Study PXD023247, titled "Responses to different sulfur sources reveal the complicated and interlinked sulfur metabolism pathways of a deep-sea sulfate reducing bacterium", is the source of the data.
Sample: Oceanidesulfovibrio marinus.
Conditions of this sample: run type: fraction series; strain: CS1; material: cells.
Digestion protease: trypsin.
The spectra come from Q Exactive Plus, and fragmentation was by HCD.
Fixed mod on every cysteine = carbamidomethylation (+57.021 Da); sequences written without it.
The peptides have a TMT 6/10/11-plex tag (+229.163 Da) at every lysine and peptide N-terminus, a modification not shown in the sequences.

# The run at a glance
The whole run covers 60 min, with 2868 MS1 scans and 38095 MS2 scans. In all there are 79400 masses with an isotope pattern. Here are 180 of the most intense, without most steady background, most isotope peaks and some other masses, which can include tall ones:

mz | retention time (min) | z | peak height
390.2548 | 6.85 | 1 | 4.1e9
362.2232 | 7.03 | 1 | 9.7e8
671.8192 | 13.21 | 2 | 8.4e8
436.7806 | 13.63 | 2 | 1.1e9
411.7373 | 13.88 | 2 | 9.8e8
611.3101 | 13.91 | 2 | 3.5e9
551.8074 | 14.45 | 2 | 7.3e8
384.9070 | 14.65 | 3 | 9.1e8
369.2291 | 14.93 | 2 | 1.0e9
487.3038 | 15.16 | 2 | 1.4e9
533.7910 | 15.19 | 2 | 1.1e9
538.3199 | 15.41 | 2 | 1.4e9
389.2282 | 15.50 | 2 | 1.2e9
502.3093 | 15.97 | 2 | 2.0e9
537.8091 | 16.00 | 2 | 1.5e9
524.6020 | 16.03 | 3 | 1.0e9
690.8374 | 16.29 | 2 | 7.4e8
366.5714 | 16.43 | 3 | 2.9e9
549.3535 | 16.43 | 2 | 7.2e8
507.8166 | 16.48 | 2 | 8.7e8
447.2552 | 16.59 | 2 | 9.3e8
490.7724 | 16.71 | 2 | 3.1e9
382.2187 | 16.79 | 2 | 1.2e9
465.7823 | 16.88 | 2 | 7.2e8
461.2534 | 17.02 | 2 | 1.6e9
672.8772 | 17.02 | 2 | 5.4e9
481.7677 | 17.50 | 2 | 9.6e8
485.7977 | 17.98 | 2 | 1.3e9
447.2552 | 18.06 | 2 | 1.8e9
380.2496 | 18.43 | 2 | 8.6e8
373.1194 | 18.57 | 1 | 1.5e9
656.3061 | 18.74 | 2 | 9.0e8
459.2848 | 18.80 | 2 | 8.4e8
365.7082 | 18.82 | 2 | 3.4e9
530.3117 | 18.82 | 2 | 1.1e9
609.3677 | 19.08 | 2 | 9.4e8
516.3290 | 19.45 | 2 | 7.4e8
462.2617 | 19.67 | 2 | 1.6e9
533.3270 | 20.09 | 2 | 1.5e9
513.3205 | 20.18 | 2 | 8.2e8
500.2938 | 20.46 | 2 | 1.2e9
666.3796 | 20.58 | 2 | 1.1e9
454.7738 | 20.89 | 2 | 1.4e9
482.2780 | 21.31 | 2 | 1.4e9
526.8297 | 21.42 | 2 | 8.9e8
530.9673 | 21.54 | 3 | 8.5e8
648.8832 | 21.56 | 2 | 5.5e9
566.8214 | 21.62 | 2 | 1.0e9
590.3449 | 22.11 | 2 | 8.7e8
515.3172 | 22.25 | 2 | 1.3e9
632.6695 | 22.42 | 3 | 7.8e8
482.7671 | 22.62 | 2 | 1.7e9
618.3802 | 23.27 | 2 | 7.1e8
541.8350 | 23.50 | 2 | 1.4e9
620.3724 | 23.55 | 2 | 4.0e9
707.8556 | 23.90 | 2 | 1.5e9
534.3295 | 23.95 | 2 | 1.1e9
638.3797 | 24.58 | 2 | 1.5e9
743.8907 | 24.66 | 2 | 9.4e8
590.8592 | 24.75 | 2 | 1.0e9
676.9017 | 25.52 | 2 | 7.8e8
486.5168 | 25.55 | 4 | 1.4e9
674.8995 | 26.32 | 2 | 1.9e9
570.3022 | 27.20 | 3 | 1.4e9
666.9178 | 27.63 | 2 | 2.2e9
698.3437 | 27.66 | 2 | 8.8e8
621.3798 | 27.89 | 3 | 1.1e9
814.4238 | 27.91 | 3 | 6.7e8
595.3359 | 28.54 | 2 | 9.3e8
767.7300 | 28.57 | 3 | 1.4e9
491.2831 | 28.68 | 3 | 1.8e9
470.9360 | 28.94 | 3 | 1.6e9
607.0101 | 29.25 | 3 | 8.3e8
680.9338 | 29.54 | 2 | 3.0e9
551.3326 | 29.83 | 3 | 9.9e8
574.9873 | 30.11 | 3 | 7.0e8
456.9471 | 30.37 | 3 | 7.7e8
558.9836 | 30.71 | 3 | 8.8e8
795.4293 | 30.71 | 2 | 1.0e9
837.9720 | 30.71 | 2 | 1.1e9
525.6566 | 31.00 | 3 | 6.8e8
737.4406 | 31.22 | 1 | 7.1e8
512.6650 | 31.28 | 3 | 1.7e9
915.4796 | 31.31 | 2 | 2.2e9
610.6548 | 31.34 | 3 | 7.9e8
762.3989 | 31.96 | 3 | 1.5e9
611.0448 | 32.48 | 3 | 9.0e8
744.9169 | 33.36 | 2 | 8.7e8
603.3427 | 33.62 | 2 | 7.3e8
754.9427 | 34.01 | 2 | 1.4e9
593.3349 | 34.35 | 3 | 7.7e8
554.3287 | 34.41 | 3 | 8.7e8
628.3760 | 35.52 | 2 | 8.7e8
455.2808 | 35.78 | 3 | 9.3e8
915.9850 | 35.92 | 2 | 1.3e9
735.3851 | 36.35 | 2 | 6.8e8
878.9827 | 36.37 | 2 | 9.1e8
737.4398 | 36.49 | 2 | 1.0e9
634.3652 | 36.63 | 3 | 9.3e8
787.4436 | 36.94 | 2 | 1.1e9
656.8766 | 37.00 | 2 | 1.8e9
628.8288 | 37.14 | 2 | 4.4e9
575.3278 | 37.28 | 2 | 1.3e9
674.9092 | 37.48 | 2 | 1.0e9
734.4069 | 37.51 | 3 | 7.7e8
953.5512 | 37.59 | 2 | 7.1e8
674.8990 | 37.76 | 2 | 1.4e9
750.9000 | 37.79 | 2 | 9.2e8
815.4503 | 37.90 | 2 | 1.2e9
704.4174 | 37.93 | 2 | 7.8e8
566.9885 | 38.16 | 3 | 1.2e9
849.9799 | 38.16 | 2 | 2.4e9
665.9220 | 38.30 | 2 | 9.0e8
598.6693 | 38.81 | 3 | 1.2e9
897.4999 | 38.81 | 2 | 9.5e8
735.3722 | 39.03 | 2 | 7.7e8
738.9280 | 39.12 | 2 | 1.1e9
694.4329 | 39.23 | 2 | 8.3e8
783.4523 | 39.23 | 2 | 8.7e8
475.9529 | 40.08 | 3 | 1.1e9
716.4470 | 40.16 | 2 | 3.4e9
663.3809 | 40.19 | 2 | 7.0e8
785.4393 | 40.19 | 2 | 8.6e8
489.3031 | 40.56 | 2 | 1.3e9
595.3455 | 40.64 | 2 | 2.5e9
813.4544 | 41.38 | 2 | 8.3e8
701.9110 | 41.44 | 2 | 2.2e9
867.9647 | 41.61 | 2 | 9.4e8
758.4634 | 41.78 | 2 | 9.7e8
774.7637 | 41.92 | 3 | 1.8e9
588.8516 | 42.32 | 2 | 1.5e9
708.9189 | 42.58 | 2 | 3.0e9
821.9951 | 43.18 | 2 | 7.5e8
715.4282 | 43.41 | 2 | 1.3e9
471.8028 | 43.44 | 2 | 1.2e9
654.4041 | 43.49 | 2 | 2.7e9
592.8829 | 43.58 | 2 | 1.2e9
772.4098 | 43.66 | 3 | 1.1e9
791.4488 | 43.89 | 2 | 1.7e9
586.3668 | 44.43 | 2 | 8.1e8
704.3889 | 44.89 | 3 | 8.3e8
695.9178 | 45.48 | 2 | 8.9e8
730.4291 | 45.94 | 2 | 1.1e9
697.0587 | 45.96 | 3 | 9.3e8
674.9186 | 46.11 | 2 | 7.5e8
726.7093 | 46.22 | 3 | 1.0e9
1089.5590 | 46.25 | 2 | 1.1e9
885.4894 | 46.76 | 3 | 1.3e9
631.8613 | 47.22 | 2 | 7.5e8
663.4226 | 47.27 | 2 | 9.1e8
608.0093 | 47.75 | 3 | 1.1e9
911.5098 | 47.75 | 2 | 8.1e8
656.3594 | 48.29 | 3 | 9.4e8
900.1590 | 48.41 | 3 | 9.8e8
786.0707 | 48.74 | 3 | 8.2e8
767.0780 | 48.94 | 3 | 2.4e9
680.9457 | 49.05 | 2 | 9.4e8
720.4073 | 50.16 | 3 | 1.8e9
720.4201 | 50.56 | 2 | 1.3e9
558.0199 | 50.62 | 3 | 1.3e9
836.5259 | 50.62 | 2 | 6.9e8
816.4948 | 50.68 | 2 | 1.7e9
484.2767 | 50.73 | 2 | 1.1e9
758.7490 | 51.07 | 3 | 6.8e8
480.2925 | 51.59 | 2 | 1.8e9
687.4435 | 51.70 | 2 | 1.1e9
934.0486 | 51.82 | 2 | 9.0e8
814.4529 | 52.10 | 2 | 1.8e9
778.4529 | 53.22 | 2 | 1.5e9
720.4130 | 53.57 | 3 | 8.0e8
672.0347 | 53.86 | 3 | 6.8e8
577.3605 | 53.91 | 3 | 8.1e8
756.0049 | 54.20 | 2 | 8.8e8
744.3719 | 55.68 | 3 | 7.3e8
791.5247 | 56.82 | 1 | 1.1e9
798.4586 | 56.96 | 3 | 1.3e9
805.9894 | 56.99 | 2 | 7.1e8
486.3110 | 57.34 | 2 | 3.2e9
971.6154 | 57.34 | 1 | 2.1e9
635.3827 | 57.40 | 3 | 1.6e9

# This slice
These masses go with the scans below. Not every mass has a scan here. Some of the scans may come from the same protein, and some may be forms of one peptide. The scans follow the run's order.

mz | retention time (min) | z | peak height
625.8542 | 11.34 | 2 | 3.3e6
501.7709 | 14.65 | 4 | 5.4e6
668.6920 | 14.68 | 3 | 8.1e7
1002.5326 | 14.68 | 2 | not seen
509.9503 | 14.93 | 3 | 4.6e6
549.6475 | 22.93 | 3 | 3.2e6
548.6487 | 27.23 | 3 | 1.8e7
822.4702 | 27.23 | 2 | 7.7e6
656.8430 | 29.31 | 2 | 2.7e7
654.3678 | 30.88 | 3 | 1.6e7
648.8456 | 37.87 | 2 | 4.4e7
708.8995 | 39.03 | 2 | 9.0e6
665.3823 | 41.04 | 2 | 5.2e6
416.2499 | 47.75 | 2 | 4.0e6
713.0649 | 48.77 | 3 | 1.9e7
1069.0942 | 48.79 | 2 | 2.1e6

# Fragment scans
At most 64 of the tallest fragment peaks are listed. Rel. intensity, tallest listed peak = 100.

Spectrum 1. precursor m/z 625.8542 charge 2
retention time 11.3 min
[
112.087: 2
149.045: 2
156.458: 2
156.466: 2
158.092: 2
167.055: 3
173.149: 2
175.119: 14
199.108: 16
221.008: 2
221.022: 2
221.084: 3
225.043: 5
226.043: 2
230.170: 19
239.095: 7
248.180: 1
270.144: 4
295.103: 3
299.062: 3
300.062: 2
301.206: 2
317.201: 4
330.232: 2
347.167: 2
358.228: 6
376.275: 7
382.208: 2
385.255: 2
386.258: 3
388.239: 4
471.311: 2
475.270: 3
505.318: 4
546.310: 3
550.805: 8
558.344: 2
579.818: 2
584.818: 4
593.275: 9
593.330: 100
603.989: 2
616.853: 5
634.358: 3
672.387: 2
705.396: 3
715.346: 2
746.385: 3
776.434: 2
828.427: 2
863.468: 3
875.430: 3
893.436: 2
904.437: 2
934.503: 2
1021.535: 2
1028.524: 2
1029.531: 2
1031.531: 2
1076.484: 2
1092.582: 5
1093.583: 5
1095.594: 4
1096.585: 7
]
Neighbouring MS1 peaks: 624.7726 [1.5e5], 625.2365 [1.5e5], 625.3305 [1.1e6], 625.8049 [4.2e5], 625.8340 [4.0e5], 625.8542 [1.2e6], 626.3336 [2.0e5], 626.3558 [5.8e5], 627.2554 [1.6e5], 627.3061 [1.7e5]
Peaks accounted for: 230.17 [whole tag] | 317.20 [b(1)] | 376.28 [y(1)] | 388.24 [b(2)] | 475.27 [b(3)] | 505.32 [y(2)] | 546.31 [b(4)] | 616.85 [p-H2O++] | 634.36 [y(3)] | 705.40 [y(4)] | 746.39 [b(6)] | 776.43 [y(5)] | 863.47 [y(6)] | 875.43 [b(7)] | 934.50 [y(7)]
Ranked matches:
* SASAAEEK, fairly confident
Source protein: Uncharacterized protein (E8L03_08700, A0ABX6NEH1)

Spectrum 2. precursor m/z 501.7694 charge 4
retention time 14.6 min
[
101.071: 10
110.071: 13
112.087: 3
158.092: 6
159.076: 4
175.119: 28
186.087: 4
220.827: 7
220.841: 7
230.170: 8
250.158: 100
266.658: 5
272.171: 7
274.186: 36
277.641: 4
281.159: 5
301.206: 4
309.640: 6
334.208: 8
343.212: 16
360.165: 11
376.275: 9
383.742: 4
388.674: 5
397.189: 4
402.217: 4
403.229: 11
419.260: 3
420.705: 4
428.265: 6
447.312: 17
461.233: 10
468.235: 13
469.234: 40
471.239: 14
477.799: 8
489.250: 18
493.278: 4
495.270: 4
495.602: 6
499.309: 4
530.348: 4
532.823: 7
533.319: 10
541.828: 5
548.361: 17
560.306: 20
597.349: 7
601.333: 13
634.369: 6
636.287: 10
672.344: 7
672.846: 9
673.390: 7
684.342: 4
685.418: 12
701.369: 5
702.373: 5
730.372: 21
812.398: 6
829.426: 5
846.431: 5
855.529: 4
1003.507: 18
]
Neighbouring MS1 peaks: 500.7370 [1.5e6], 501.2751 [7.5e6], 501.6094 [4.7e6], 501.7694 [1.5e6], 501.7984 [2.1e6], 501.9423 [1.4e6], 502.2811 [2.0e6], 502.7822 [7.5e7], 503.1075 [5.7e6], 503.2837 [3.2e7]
Peaks accounted for: 101.07 [immonium Q] | 110.07 [immonium H] | 230.17 [whole tag] | 334.21 [y(4)-H2O++] | 343.21 [y(4)++] | 376.28 [y(1)] | 383.74 [y(5)-H2O++] | 402.22 [b(2)] | 419.26 [y(6)-H2O++] | 428.27 [y(6)++] | 447.31 [y(2)] | 471.24 [b(3)-H2O] | 477.80 [y(7)++] | 489.25 [b(3)] | 530.35 [y(3)-H2O] | 532.82 [y(8)-H2O++] | 533.32 [y(8)-NH3++] | 541.83 [y(8)++] | 548.36 [y(3)] | 597.35 [y(9)-NH3++] | 634.37 [y(10)++] | 636.29 [b(4)] | 685.42 [y(4)] | 855.53 [y(6)]
Ranked matches:
* DGSM[Oxidation]TGQQVAVHTAK, confident
Source protein: Uncharacterized protein (E8L03_08700, A0ABX6NEH1)
Likely interfering peptide: ACVIQSDARPR (3+, m/z 501.27): 175.12 [y(1)] | 272.17 [y(2)] | 499.31 [y(4)] | 560.31 [b(3)] | 673.39 [b(4)] | 701.37 [y(6)] | 829.43 [y(7)] | 1003.51 [b(7)]

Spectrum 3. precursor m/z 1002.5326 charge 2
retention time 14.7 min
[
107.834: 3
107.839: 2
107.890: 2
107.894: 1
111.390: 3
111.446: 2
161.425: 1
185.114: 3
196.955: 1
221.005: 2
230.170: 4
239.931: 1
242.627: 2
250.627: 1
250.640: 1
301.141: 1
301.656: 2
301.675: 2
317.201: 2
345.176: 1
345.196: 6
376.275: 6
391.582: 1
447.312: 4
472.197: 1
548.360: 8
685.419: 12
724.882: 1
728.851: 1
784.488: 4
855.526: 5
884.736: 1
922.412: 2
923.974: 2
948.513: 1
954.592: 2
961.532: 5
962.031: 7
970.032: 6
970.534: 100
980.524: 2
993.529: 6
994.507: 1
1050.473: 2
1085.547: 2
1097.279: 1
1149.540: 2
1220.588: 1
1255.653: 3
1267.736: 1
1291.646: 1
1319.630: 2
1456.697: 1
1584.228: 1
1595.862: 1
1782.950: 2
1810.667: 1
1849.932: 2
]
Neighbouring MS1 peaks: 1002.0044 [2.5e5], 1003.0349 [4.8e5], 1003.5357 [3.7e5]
Same neutral mass as scan 2, at another charge and at about the same time. Shared peaks include scan 2's y(1), y(2), y(3), y(4) and y(6).
Peaks accounted for: 230.17 [whole tag] | 317.20 [a(1)] | 345.20 [b(1)] | 376.28 [y(1)] | 447.31 [y(2)] | 548.36 [y(3)] | 685.42 [y(4)] | 728.85 [b(12)++] | 784.49 [y(5)] | 855.53 [y(6)] | 922.41 [b(7)] | 954.59 [y(7)] | 970.53 [p-CH4SO++] | 993.53 [p-H2O++] | 1050.47 [b(8)] | 1085.55 [b(9)-CH4SO] | 1149.54 [b(9)] | 1220.59 [b(10)] | 1255.65 [b(11)-CH4SO] | 1267.74 [y(10)] | 1291.65 [a(11)] | 1319.63 [b(11)] | 1456.70 [b(12)] | 1595.86 [y(14)-CH4SO]
Ranked matches:
* DGSM[Oxidation]TGQQVAVHTAK, confident
Source protein: Uncharacterized protein (E8L03_08700, A0ABX6NEH1)

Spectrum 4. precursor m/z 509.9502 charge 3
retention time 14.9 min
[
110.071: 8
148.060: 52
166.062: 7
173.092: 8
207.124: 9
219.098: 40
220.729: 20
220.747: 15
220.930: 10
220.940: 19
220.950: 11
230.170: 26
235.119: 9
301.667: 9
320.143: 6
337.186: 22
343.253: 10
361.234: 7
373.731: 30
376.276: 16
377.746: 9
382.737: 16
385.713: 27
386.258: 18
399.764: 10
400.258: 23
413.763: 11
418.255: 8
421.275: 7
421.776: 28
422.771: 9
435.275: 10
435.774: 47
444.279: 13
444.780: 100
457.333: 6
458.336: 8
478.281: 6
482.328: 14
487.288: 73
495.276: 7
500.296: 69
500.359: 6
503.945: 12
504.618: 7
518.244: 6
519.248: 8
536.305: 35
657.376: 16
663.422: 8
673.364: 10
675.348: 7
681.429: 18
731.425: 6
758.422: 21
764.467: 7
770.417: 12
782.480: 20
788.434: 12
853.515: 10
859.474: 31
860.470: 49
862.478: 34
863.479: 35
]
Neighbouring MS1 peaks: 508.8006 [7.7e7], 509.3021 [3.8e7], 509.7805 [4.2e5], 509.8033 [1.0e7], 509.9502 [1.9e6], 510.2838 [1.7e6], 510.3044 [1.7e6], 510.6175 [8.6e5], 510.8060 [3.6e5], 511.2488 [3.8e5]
Peaks accounted for: 110.07 [immonium H] | 230.17 [whole tag] | 337.19 [y(3)++] | 343.25 [b(1)] | 376.28 [y(1)] | 385.71 [y(4)++] | 503.95 [p-H2O+++] | 536.31 [y(2)] | 657.38 [b(4)] | 673.36 [y(3)] | 758.42 [b(5)] | 770.42 [y(4)]
Ranked matches:
* LEGQTPHCK, confident
Source protein: Carbon monoxide dehydrogenase (cooS, A0ABX6NDV2)

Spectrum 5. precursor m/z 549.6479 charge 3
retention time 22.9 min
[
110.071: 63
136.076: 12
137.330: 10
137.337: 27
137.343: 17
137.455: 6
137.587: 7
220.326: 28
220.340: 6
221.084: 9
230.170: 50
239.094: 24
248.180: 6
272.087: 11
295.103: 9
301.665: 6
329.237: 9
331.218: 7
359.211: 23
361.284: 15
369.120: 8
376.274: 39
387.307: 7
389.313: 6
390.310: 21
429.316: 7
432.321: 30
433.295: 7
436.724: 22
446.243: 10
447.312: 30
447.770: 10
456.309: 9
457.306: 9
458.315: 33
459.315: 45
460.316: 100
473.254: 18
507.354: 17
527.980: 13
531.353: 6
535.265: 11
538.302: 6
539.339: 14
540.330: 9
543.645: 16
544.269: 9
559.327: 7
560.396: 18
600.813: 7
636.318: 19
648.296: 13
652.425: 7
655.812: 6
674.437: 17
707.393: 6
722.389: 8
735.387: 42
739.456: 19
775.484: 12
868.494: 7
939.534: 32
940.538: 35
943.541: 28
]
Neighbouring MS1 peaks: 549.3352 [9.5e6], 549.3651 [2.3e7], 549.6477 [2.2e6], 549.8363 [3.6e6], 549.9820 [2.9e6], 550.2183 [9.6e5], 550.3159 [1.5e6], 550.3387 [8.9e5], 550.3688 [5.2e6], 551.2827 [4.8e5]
Peaks accounted for: 110.07 [immonium H] | 136.08 [immonium Y] | 230.17 [whole tag] | 376.27 [y(1)] | 436.72 [b(5)++] | 447.31 [y(2)] | 447.77 [y(6)-H2O++] | 473.25 [b(2)] | 535.27 [b(7)-H2O++] | 543.65 [p-H2O+++] | 544.27 [b(7)++] | 560.40 [y(3)] | 600.81 [b(8)++] | 636.32 [b(3)] | 674.44 [y(4)] | 707.39 [a(4)] | 735.39 [b(4)] | 775.48 [y(5)]
Ranked matches:
* QDYVHTNLAK, confident
Source protein: Carbon monoxide dehydrogenase (cooS, A0ABX6NDV2)

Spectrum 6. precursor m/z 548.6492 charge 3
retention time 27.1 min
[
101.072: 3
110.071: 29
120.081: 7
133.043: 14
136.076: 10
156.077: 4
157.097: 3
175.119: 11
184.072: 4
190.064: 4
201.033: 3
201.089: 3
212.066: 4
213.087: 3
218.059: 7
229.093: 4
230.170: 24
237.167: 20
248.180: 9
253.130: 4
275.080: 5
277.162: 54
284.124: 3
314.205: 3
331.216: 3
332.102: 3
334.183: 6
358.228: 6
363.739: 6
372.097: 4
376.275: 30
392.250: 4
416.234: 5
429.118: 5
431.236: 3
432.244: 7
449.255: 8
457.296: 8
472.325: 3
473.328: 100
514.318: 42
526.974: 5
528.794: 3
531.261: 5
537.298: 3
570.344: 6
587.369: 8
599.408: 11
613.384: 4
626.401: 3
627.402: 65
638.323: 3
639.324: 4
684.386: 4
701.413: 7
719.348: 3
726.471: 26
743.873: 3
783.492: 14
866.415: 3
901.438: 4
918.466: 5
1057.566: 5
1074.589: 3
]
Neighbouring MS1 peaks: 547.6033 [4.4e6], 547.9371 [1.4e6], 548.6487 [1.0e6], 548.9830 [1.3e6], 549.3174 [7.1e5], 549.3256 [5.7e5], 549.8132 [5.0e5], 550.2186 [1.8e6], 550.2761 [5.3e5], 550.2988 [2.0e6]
Peaks accounted for: 133.04 [immonium C(cam)] | 157.10 [internal VG] | 190.06 [internal GC-CO] | 218.06 [internal GC] | 229.09 [internal NN] | 230.17 [whole tag] | 237.17 [y(2)++] | 275.08 [internal CN] | 332.10 [internal GCN] | 358.23 [b(2)] | 376.28 [y(1)] | 457.30 [b(3)] | 473.33 [y(2)] | 514.32 [b(4)] | 570.34 [y(3)-NH3] | 587.37 [y(3)] | 599.41 [a(5)] | 627.40 [b(5)] | 684.39 [y(4)-NH3] | 701.41 [y(4)] | 726.47 [b(6)] | 783.49 [b(7)] | 901.44 [y(6)-NH3] | 918.47 [y(6)] | 1057.57 [b(9)]
Ranked matches:
* GAVGIVGCNNPK, confident
Source protein: Carbon monoxide dehydrogenase (cooS, A0ABX6NDV2)

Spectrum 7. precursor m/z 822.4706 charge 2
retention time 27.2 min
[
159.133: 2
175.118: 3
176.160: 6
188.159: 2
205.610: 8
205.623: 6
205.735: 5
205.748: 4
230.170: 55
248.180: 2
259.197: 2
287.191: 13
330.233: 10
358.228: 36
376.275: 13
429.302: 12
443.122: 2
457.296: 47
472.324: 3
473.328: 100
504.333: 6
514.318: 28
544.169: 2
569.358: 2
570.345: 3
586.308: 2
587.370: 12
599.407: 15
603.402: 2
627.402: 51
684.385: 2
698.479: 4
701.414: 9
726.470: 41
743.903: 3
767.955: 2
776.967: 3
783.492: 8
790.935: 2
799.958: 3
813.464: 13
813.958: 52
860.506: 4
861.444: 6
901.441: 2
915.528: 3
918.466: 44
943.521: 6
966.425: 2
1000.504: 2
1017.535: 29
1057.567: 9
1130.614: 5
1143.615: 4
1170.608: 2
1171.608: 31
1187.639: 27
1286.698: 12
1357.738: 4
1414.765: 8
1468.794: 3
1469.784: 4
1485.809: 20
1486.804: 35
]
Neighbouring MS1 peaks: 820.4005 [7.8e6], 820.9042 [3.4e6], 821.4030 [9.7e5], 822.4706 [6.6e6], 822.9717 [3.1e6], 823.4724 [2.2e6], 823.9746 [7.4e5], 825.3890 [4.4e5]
Same neutral mass as scan 6, in a different charge state and at about the same time. The peaks in common include that scan's b(6), b(7), b(9), y(1), y(2), y(3), y(4) and y(6).
Peaks accounted for: 230.17 [whole tag] | 259.20 [a(1)] | 287.19 [b(1)] | 330.23 [a(2)] | 358.23 [b(2)] | 376.28 [y(1)] | 429.30 [a(3)] | 457.30 [b(3)] | 473.33 [y(2)] | 514.32 [b(4)] | 569.36 [y(3)-H2O] | 570.35 [y(3)-NH3] | 587.37 [y(3)] | 599.41 [a(5)] | 627.40 [b(5)] | 684.39 [y(4)-NH3] | 698.48 [a(6)] | 701.41 [y(4)] | 726.47 [b(6)] | 783.49 [b(7)] | 813.46 [p-H2O++] | 813.96 [p-NH3++] | 861.44 [y(5)] | 901.44 [y(6)-NH3] | 915.53 [a(8)] | 918.47 [y(6)] | 943.52 [b(8)] | 1000.50 [y(7)-NH3] | 1017.54 [y(7)] | 1057.57 [b(9)] | 1130.61 [y(8)] | 1143.62 [a(10)] | 1170.61 [y(9)-NH3] | 1171.61 [b(10)] | 1187.64 [y(9)] | 1286.70 [y(10)] | 1357.74 [y(11)]
Ranked matches:
* GAVGIVGCNNPK, confident
Source protein: Carbon monoxide dehydrogenase (cooS, A0ABX6NDV2)

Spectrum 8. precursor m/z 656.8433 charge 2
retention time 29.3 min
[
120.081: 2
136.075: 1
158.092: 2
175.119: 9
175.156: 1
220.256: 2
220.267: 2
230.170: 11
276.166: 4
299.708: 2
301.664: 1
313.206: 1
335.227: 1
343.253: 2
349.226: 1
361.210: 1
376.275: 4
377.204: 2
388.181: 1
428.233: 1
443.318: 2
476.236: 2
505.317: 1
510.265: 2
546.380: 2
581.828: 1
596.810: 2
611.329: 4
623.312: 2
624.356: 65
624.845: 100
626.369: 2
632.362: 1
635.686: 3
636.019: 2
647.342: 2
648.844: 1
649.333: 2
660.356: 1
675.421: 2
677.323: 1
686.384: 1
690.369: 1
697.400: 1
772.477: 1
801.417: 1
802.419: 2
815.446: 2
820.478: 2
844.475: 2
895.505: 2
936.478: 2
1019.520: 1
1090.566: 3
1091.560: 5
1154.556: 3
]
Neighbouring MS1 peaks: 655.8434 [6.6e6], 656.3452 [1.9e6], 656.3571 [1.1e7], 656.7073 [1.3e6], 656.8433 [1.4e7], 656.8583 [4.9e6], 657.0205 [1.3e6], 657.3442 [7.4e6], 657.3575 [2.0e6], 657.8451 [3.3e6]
Peaks accounted for: 120.08 [immonium F] | 158.09 [y(1)-NH3] | 175.12 [y(1)] | 230.17 [whole tag] | 377.20 [b(1)] | 388.18 [y(3)-NH3] | 623.31 [y(5)] | 624.85 [p-CH4SO++] | 626.37 [b(4)-CH4SO] | 690.37 [b(4)] | 844.48 [b(6)-CH4SO] | 936.48 [y(8)]
Ranked matches:
* M[Oxidation]AIEAFTER, fairly confident
Source protein: Carbon monoxide dehydrogenase (cooS, A0ABX6NDV2)

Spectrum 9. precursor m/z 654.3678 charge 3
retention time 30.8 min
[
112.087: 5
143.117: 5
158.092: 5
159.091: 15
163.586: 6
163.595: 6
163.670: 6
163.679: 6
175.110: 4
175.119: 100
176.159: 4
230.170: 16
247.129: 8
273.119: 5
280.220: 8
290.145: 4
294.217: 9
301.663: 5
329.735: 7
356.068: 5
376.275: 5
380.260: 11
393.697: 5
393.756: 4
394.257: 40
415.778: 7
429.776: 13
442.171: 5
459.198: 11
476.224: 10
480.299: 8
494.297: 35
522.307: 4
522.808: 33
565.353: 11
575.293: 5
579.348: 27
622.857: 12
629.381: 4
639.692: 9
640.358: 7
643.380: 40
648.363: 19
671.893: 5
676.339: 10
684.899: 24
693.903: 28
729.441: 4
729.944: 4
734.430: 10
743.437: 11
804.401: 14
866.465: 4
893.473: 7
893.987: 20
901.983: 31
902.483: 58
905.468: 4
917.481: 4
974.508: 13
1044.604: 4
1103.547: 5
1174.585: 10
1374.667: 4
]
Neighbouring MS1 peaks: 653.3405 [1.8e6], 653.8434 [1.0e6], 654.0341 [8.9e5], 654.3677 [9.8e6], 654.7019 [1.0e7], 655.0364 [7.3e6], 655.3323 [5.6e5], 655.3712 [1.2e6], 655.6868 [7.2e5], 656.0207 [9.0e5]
Peaks accounted for: 112.09 [immonium R-NH3] | 158.09 [y(1)-NH3] | 159.09 [immonium W] | 175.12 [y(1)] | 230.17 [whole tag] | 273.12 [y(2)-NH3] | 290.15 [y(2)] | 294.22 [b(1)++] | 329.74 [b(2)++] | 393.70 [y(6)-H2O++] | 394.26 [b(3)++] | 429.78 [b(4)++] | 459.20 [y(3)-NH3] | 476.22 [y(3)] | 494.30 [b(5)++] | 522.81 [b(6)++] | 575.29 [y(4)] | 579.35 [b(7)++] | 643.38 [b(8)++] | 648.36 [p-H2O+++] | 676.34 [y(5)] | 684.90 [b(9)-H2O++] | 693.90 [b(9)++] | 734.43 [b(10)-H2O++] | 743.44 [b(10)++] | 804.40 [y(6)] | 893.99 [b(12)++] | 917.48 [y(7)] | 974.51 [y(8)] | 1044.60 [b(6)] | 1103.55 [y(9)] | 1174.59 [y(10)] | 1374.67 [y(12)]
Ranked matches:
* KAEAEGIQTVWDR, confident
Source protein: Carbon monoxide dehydrogenase (cooS, A0ABX6NDV2)

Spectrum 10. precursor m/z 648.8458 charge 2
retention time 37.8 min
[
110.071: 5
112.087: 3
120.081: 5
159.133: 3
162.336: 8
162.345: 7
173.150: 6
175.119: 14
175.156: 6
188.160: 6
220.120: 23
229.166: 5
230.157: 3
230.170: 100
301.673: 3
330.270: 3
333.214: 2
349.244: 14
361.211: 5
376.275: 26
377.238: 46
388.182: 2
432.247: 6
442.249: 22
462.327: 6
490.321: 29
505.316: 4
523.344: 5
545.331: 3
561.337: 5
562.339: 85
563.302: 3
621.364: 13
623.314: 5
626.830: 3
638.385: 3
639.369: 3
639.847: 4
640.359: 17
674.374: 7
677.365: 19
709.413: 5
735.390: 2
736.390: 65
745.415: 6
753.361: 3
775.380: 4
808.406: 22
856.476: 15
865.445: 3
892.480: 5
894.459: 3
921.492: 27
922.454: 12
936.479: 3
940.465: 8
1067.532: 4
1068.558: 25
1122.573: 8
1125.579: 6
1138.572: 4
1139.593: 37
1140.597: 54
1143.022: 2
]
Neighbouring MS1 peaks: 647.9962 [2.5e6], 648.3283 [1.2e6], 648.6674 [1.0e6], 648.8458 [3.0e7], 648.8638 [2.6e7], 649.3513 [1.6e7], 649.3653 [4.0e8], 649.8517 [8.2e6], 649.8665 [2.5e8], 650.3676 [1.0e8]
Relative to scan 8, this peptide measures about 15.99 Da lighter. The peaks in common include that scan's y(1), y(5) and y(8). Moved by the same mass: scan 8's b(1) to 361.21, b(4) to 674.37.
Peaks accounted for: 112.09 [immonium R-NH3] | 120.08 [immonium F] | 175.12 [y(1)] | 230.17 [whole tag] | 333.21 [a(1)] | 361.21 [b(1)] | 388.18 [y(3)-NH3] | 432.25 [b(2)] | 545.33 [b(3)] | 623.31 [y(5)] | 674.37 [b(4)] | 745.42 [b(5)] | 865.45 [y(7)] | 892.48 [b(6)] | 936.48 [y(8)] | 1122.57 [b(8)]
Ranked matches:
* MAIEAFTER, fairly confident
Source protein: Carbon monoxide dehydrogenase (cooS, A0ABX6NDV2)
Likely interfering peptide: FLMDGEK (2+, m/z 649.37): 376.28 [y(1)] | 490.32 [b(2)] | 505.32 [y(2)] | 562.34 [y(3)] | 621.36 [b(3)] | 677.37 [y(4)] | 736.39 [b(4)] | 808.41 [y(5)] | 921.49 [y(6)] | 922.45 [b(6)]

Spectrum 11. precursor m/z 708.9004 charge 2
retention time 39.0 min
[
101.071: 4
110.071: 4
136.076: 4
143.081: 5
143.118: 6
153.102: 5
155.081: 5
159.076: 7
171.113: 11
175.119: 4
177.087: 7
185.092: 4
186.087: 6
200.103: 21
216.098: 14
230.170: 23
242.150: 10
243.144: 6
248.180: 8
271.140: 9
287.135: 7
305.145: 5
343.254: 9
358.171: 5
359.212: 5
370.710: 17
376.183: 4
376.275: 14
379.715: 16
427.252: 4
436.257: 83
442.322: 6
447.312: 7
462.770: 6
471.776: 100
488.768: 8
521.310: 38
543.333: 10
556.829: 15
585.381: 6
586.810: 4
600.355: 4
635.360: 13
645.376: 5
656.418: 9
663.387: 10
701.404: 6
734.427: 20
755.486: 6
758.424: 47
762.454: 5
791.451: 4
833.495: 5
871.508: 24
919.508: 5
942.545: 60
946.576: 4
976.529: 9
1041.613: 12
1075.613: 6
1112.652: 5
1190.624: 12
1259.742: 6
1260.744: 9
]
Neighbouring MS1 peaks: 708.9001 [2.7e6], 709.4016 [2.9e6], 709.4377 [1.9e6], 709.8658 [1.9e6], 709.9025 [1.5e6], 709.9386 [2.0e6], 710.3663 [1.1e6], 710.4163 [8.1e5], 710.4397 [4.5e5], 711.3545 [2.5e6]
Peaks accounted for: 159.08 [y(2)-H2O] | 177.09 [y(2)] | 200.10 [internal AAG] | 216.10 [y(3)-H2O] | 230.17 [whole tag] | 242.15 [internal ALG] | 271.14 [internal AAGA] | 287.14 [y(4)-H2O] | 305.15 [y(4)] | 358.17 [y(5)-H2O] | 359.21 [b(1)] | 376.18 [y(5)] | 543.33 [b(3)] | 600.36 [b(4)] | 701.40 [b(5)] | 758.42 [b(6)] | 871.51 [b(7)] | 942.55 [b(8)] | 1041.61 [b(9)] | 1112.65 [b(10)]
Ranked matches:
* EALGTGLAVAAGAS, confident
Source protein: Uncharacterized protein (E8L03_08700, A0ABX6NEH1)

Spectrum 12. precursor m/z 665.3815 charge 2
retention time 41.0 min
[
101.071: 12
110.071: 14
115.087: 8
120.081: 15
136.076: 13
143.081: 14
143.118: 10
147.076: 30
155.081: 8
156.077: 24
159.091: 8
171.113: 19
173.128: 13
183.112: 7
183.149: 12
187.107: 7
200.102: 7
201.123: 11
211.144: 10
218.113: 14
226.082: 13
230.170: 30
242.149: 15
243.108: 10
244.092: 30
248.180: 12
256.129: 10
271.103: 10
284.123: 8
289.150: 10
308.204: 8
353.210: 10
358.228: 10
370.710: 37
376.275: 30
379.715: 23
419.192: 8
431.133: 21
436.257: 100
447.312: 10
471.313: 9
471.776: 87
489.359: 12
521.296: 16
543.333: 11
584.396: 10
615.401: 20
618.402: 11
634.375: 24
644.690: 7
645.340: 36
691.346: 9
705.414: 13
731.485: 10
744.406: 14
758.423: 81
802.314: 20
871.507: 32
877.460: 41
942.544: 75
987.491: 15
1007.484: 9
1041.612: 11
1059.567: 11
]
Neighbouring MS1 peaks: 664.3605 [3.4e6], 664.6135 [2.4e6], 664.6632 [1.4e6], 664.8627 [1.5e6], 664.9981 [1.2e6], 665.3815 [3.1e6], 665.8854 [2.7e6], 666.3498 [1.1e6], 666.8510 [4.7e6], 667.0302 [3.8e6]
Against scan 11, this peptide measures about 87.04 Da lighter. The peaks in common include scan 11's b(3), b(6), b(7), b(8) and b(9). Shifted by that mass: that scan's y(4) to 218.11 (y(3) here), y(5) to 289.15 (y(4) here).
Peaks accounted for: 147.08 [y(2)] | 200.10 [y(3)-H2O] | 218.11 [y(3)] | 230.17 [whole tag] | 242.15 [internal ALG] | 289.15 [y(4)] | 543.33 [b(3)] | 758.42 [b(6)] | 871.51 [b(7)] | 942.54 [b(8)] | 1041.61 [b(9)]
Ranked matches:
* EALGTGLAVAAGA, confident
Source protein: Uncharacterized protein (E8L03_08700, A0ABX6NEH1)

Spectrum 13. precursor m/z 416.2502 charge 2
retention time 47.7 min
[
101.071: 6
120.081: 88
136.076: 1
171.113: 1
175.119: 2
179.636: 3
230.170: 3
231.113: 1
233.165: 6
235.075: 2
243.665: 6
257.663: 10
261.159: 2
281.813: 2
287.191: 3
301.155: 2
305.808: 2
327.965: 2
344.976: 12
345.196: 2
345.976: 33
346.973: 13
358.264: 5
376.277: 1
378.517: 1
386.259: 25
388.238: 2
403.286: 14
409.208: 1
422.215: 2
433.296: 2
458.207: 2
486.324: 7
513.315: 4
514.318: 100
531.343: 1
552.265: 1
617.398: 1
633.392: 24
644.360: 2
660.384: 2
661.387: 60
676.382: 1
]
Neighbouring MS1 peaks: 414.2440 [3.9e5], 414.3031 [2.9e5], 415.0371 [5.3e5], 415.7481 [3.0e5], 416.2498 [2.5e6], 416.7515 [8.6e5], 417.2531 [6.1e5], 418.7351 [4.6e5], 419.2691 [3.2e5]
Peaks accounted for: none made
Ranked matches: not identified

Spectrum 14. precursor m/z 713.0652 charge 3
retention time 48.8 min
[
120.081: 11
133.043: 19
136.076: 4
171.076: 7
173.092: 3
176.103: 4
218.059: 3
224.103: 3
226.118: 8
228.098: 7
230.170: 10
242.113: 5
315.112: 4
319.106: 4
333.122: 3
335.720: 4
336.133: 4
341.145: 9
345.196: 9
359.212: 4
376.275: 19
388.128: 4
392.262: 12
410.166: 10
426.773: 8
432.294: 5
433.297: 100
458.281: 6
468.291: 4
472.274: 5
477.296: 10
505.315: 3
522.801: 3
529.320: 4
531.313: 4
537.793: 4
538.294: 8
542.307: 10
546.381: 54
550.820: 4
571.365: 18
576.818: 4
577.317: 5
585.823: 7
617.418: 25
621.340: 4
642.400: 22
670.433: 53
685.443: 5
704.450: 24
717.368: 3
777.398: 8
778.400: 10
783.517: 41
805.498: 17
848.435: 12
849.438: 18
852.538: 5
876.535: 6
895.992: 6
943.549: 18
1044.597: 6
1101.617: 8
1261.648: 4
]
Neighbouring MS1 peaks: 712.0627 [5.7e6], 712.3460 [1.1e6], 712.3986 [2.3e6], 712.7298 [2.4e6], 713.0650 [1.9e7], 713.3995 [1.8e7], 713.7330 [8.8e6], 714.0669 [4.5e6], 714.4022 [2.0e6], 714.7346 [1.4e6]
Peaks accounted for: 133.04 [immonium C(cam)] | 173.09 [internal AT] | 218.06 [internal GC] | 230.17 [whole tag] | 315.11 [internal CAT-H2O] | 319.11 [internal CTG] | 333.12 [internal CAT] | 345.20 [b(1)] | 376.28 [y(1)] | 433.30 [y(2)] | 458.28 [b(2)] | 538.29 [y(9)-H2O++] | 546.38 [y(3)] | 571.37 [b(3)] | 617.42 [y(4)] | 670.43 [b(4)] | 704.45 [y(5)] | 783.52 [b(5)] | 805.50 [y(6)] | 876.54 [y(7)] | 943.55 [b(6)] | 1044.60 [b(7)] | 1101.62 [b(8)] | 1261.65 [b(9)]
Ranked matches:
* DILVLCTGCATSALGK, confident
Source protein: Carbon monoxide dehydrogenase (cooS, A0ABX6NDV2)

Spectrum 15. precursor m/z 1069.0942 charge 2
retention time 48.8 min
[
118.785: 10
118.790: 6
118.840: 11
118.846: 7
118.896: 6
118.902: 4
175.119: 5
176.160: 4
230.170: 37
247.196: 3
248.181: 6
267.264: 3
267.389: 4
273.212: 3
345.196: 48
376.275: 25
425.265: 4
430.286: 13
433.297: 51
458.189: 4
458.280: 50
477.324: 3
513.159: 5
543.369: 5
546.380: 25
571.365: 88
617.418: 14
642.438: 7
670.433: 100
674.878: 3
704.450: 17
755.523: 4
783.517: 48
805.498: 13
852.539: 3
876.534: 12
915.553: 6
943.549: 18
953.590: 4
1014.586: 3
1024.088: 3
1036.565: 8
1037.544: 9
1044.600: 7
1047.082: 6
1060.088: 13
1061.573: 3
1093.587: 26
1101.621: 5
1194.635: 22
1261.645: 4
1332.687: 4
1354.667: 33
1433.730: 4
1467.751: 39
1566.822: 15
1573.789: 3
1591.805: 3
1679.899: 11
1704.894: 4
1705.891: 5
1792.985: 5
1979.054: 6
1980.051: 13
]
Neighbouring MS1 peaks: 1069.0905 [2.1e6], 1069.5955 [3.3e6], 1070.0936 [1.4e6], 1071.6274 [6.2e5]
Same neutral mass as scan 14, at another charge and at about the same time. Shared peaks include that scan's b(9), y(1), y(2), y(3), y(4), y(5), y(6) and y(7).
Peaks accounted for: 230.17 [whole tag] | 345.20 [b(1)] | 376.28 [y(1)] | 430.29 [a(2)] | 433.30 [y(2)] | 458.28 [b(2)] | 543.37 [a(3)] | 546.38 [y(3)] | 571.37 [b(3)] | 617.42 [y(4)] | 642.44 [a(4)] | 670.43 [b(4)] | 704.45 [y(5)] | 755.52 [a(5)] | 783.52 [b(5)] | 805.50 [y(6)] | 876.53 [y(7)] | 915.55 [a(6)] | 943.55 [b(6)] | 1036.57 [y(8)] | 1044.60 [b(7)] | 1060.09 [p-H2O++] | 1093.59 [y(9)] | 1101.62 [b(8)] | 1194.64 [y(10)] | 1261.65 [b(9)] | 1332.69 [b(10)] | 1354.67 [y(11)] | 1433.73 [b(11)] | 1467.75 [y(12)] | 1566.82 [y(13)] | 1573.79 [b(13)-H2O] | 1591.81 [b(13)] | 1679.90 [y(14)] | 1704.89 [b(14)] | 1705.89 [b(14) M+1] | 1792.99 [y(15)]
Ranked matches:
* DILVLCTGCATSALGK, confident
Source protein: Carbon monoxide dehydrogenase (cooS, A0ABX6NDV2)

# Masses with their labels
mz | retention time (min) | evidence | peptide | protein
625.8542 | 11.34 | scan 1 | SASAAEEK | Uncharacterized protein (A0ABX6NEH1)
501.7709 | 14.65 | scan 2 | DGSM[Oxidation]TGQQVAVHTAK | Uncharacterized protein (A0ABX6NEH1)
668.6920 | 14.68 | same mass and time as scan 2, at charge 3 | DGSM[Oxidation]TGQQVAVHTAK | Uncharacterized protein (A0ABX6NEH1)
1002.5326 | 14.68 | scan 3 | DGSM[Oxidation]TGQQVAVHTAK | Uncharacterized protein (A0ABX6NEH1)
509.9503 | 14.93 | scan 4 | LEGQTPHCK | cooS
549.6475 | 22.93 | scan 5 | QDYVHTNLAK | cooS
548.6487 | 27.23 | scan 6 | GAVGIVGCNNPK | cooS
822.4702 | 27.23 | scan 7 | GAVGIVGCNNPK | cooS
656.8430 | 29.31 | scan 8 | M[Oxidation]AIEAFTER | cooS
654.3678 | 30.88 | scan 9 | KAEAEGIQTVWDR | cooS
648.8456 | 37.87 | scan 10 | MAIEAFTER | cooS
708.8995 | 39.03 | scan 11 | EALGTGLAVAAGAS | Uncharacterized protein (A0ABX6NEH1)
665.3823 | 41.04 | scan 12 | EALGTGLAVAAGA | Uncharacterized protein (A0ABX6NEH1)
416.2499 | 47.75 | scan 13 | unassigned | -
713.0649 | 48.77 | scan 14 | DILVLCTGCATSALGK | cooS
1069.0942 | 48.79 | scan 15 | DILVLCTGCATSALGK | cooS

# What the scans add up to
- Scans 1, 2, 3, 11 and 12: 4 peptides of Uncharacterized protein (E8L03_08700, A0ABX6NEH1). These scans cover residues 51-79 and 118-125 of its 140 residues.
- Scans 4, 5, 6, 7, 8, 9, 10, 14 and 15: 6 peptides of Carbon monoxide dehydrogenase (cooS, A0ABX6NDV2). These scans cover residues 23-44, 388-396, 441-452, 455-464 and 470-485 of its 628 residues.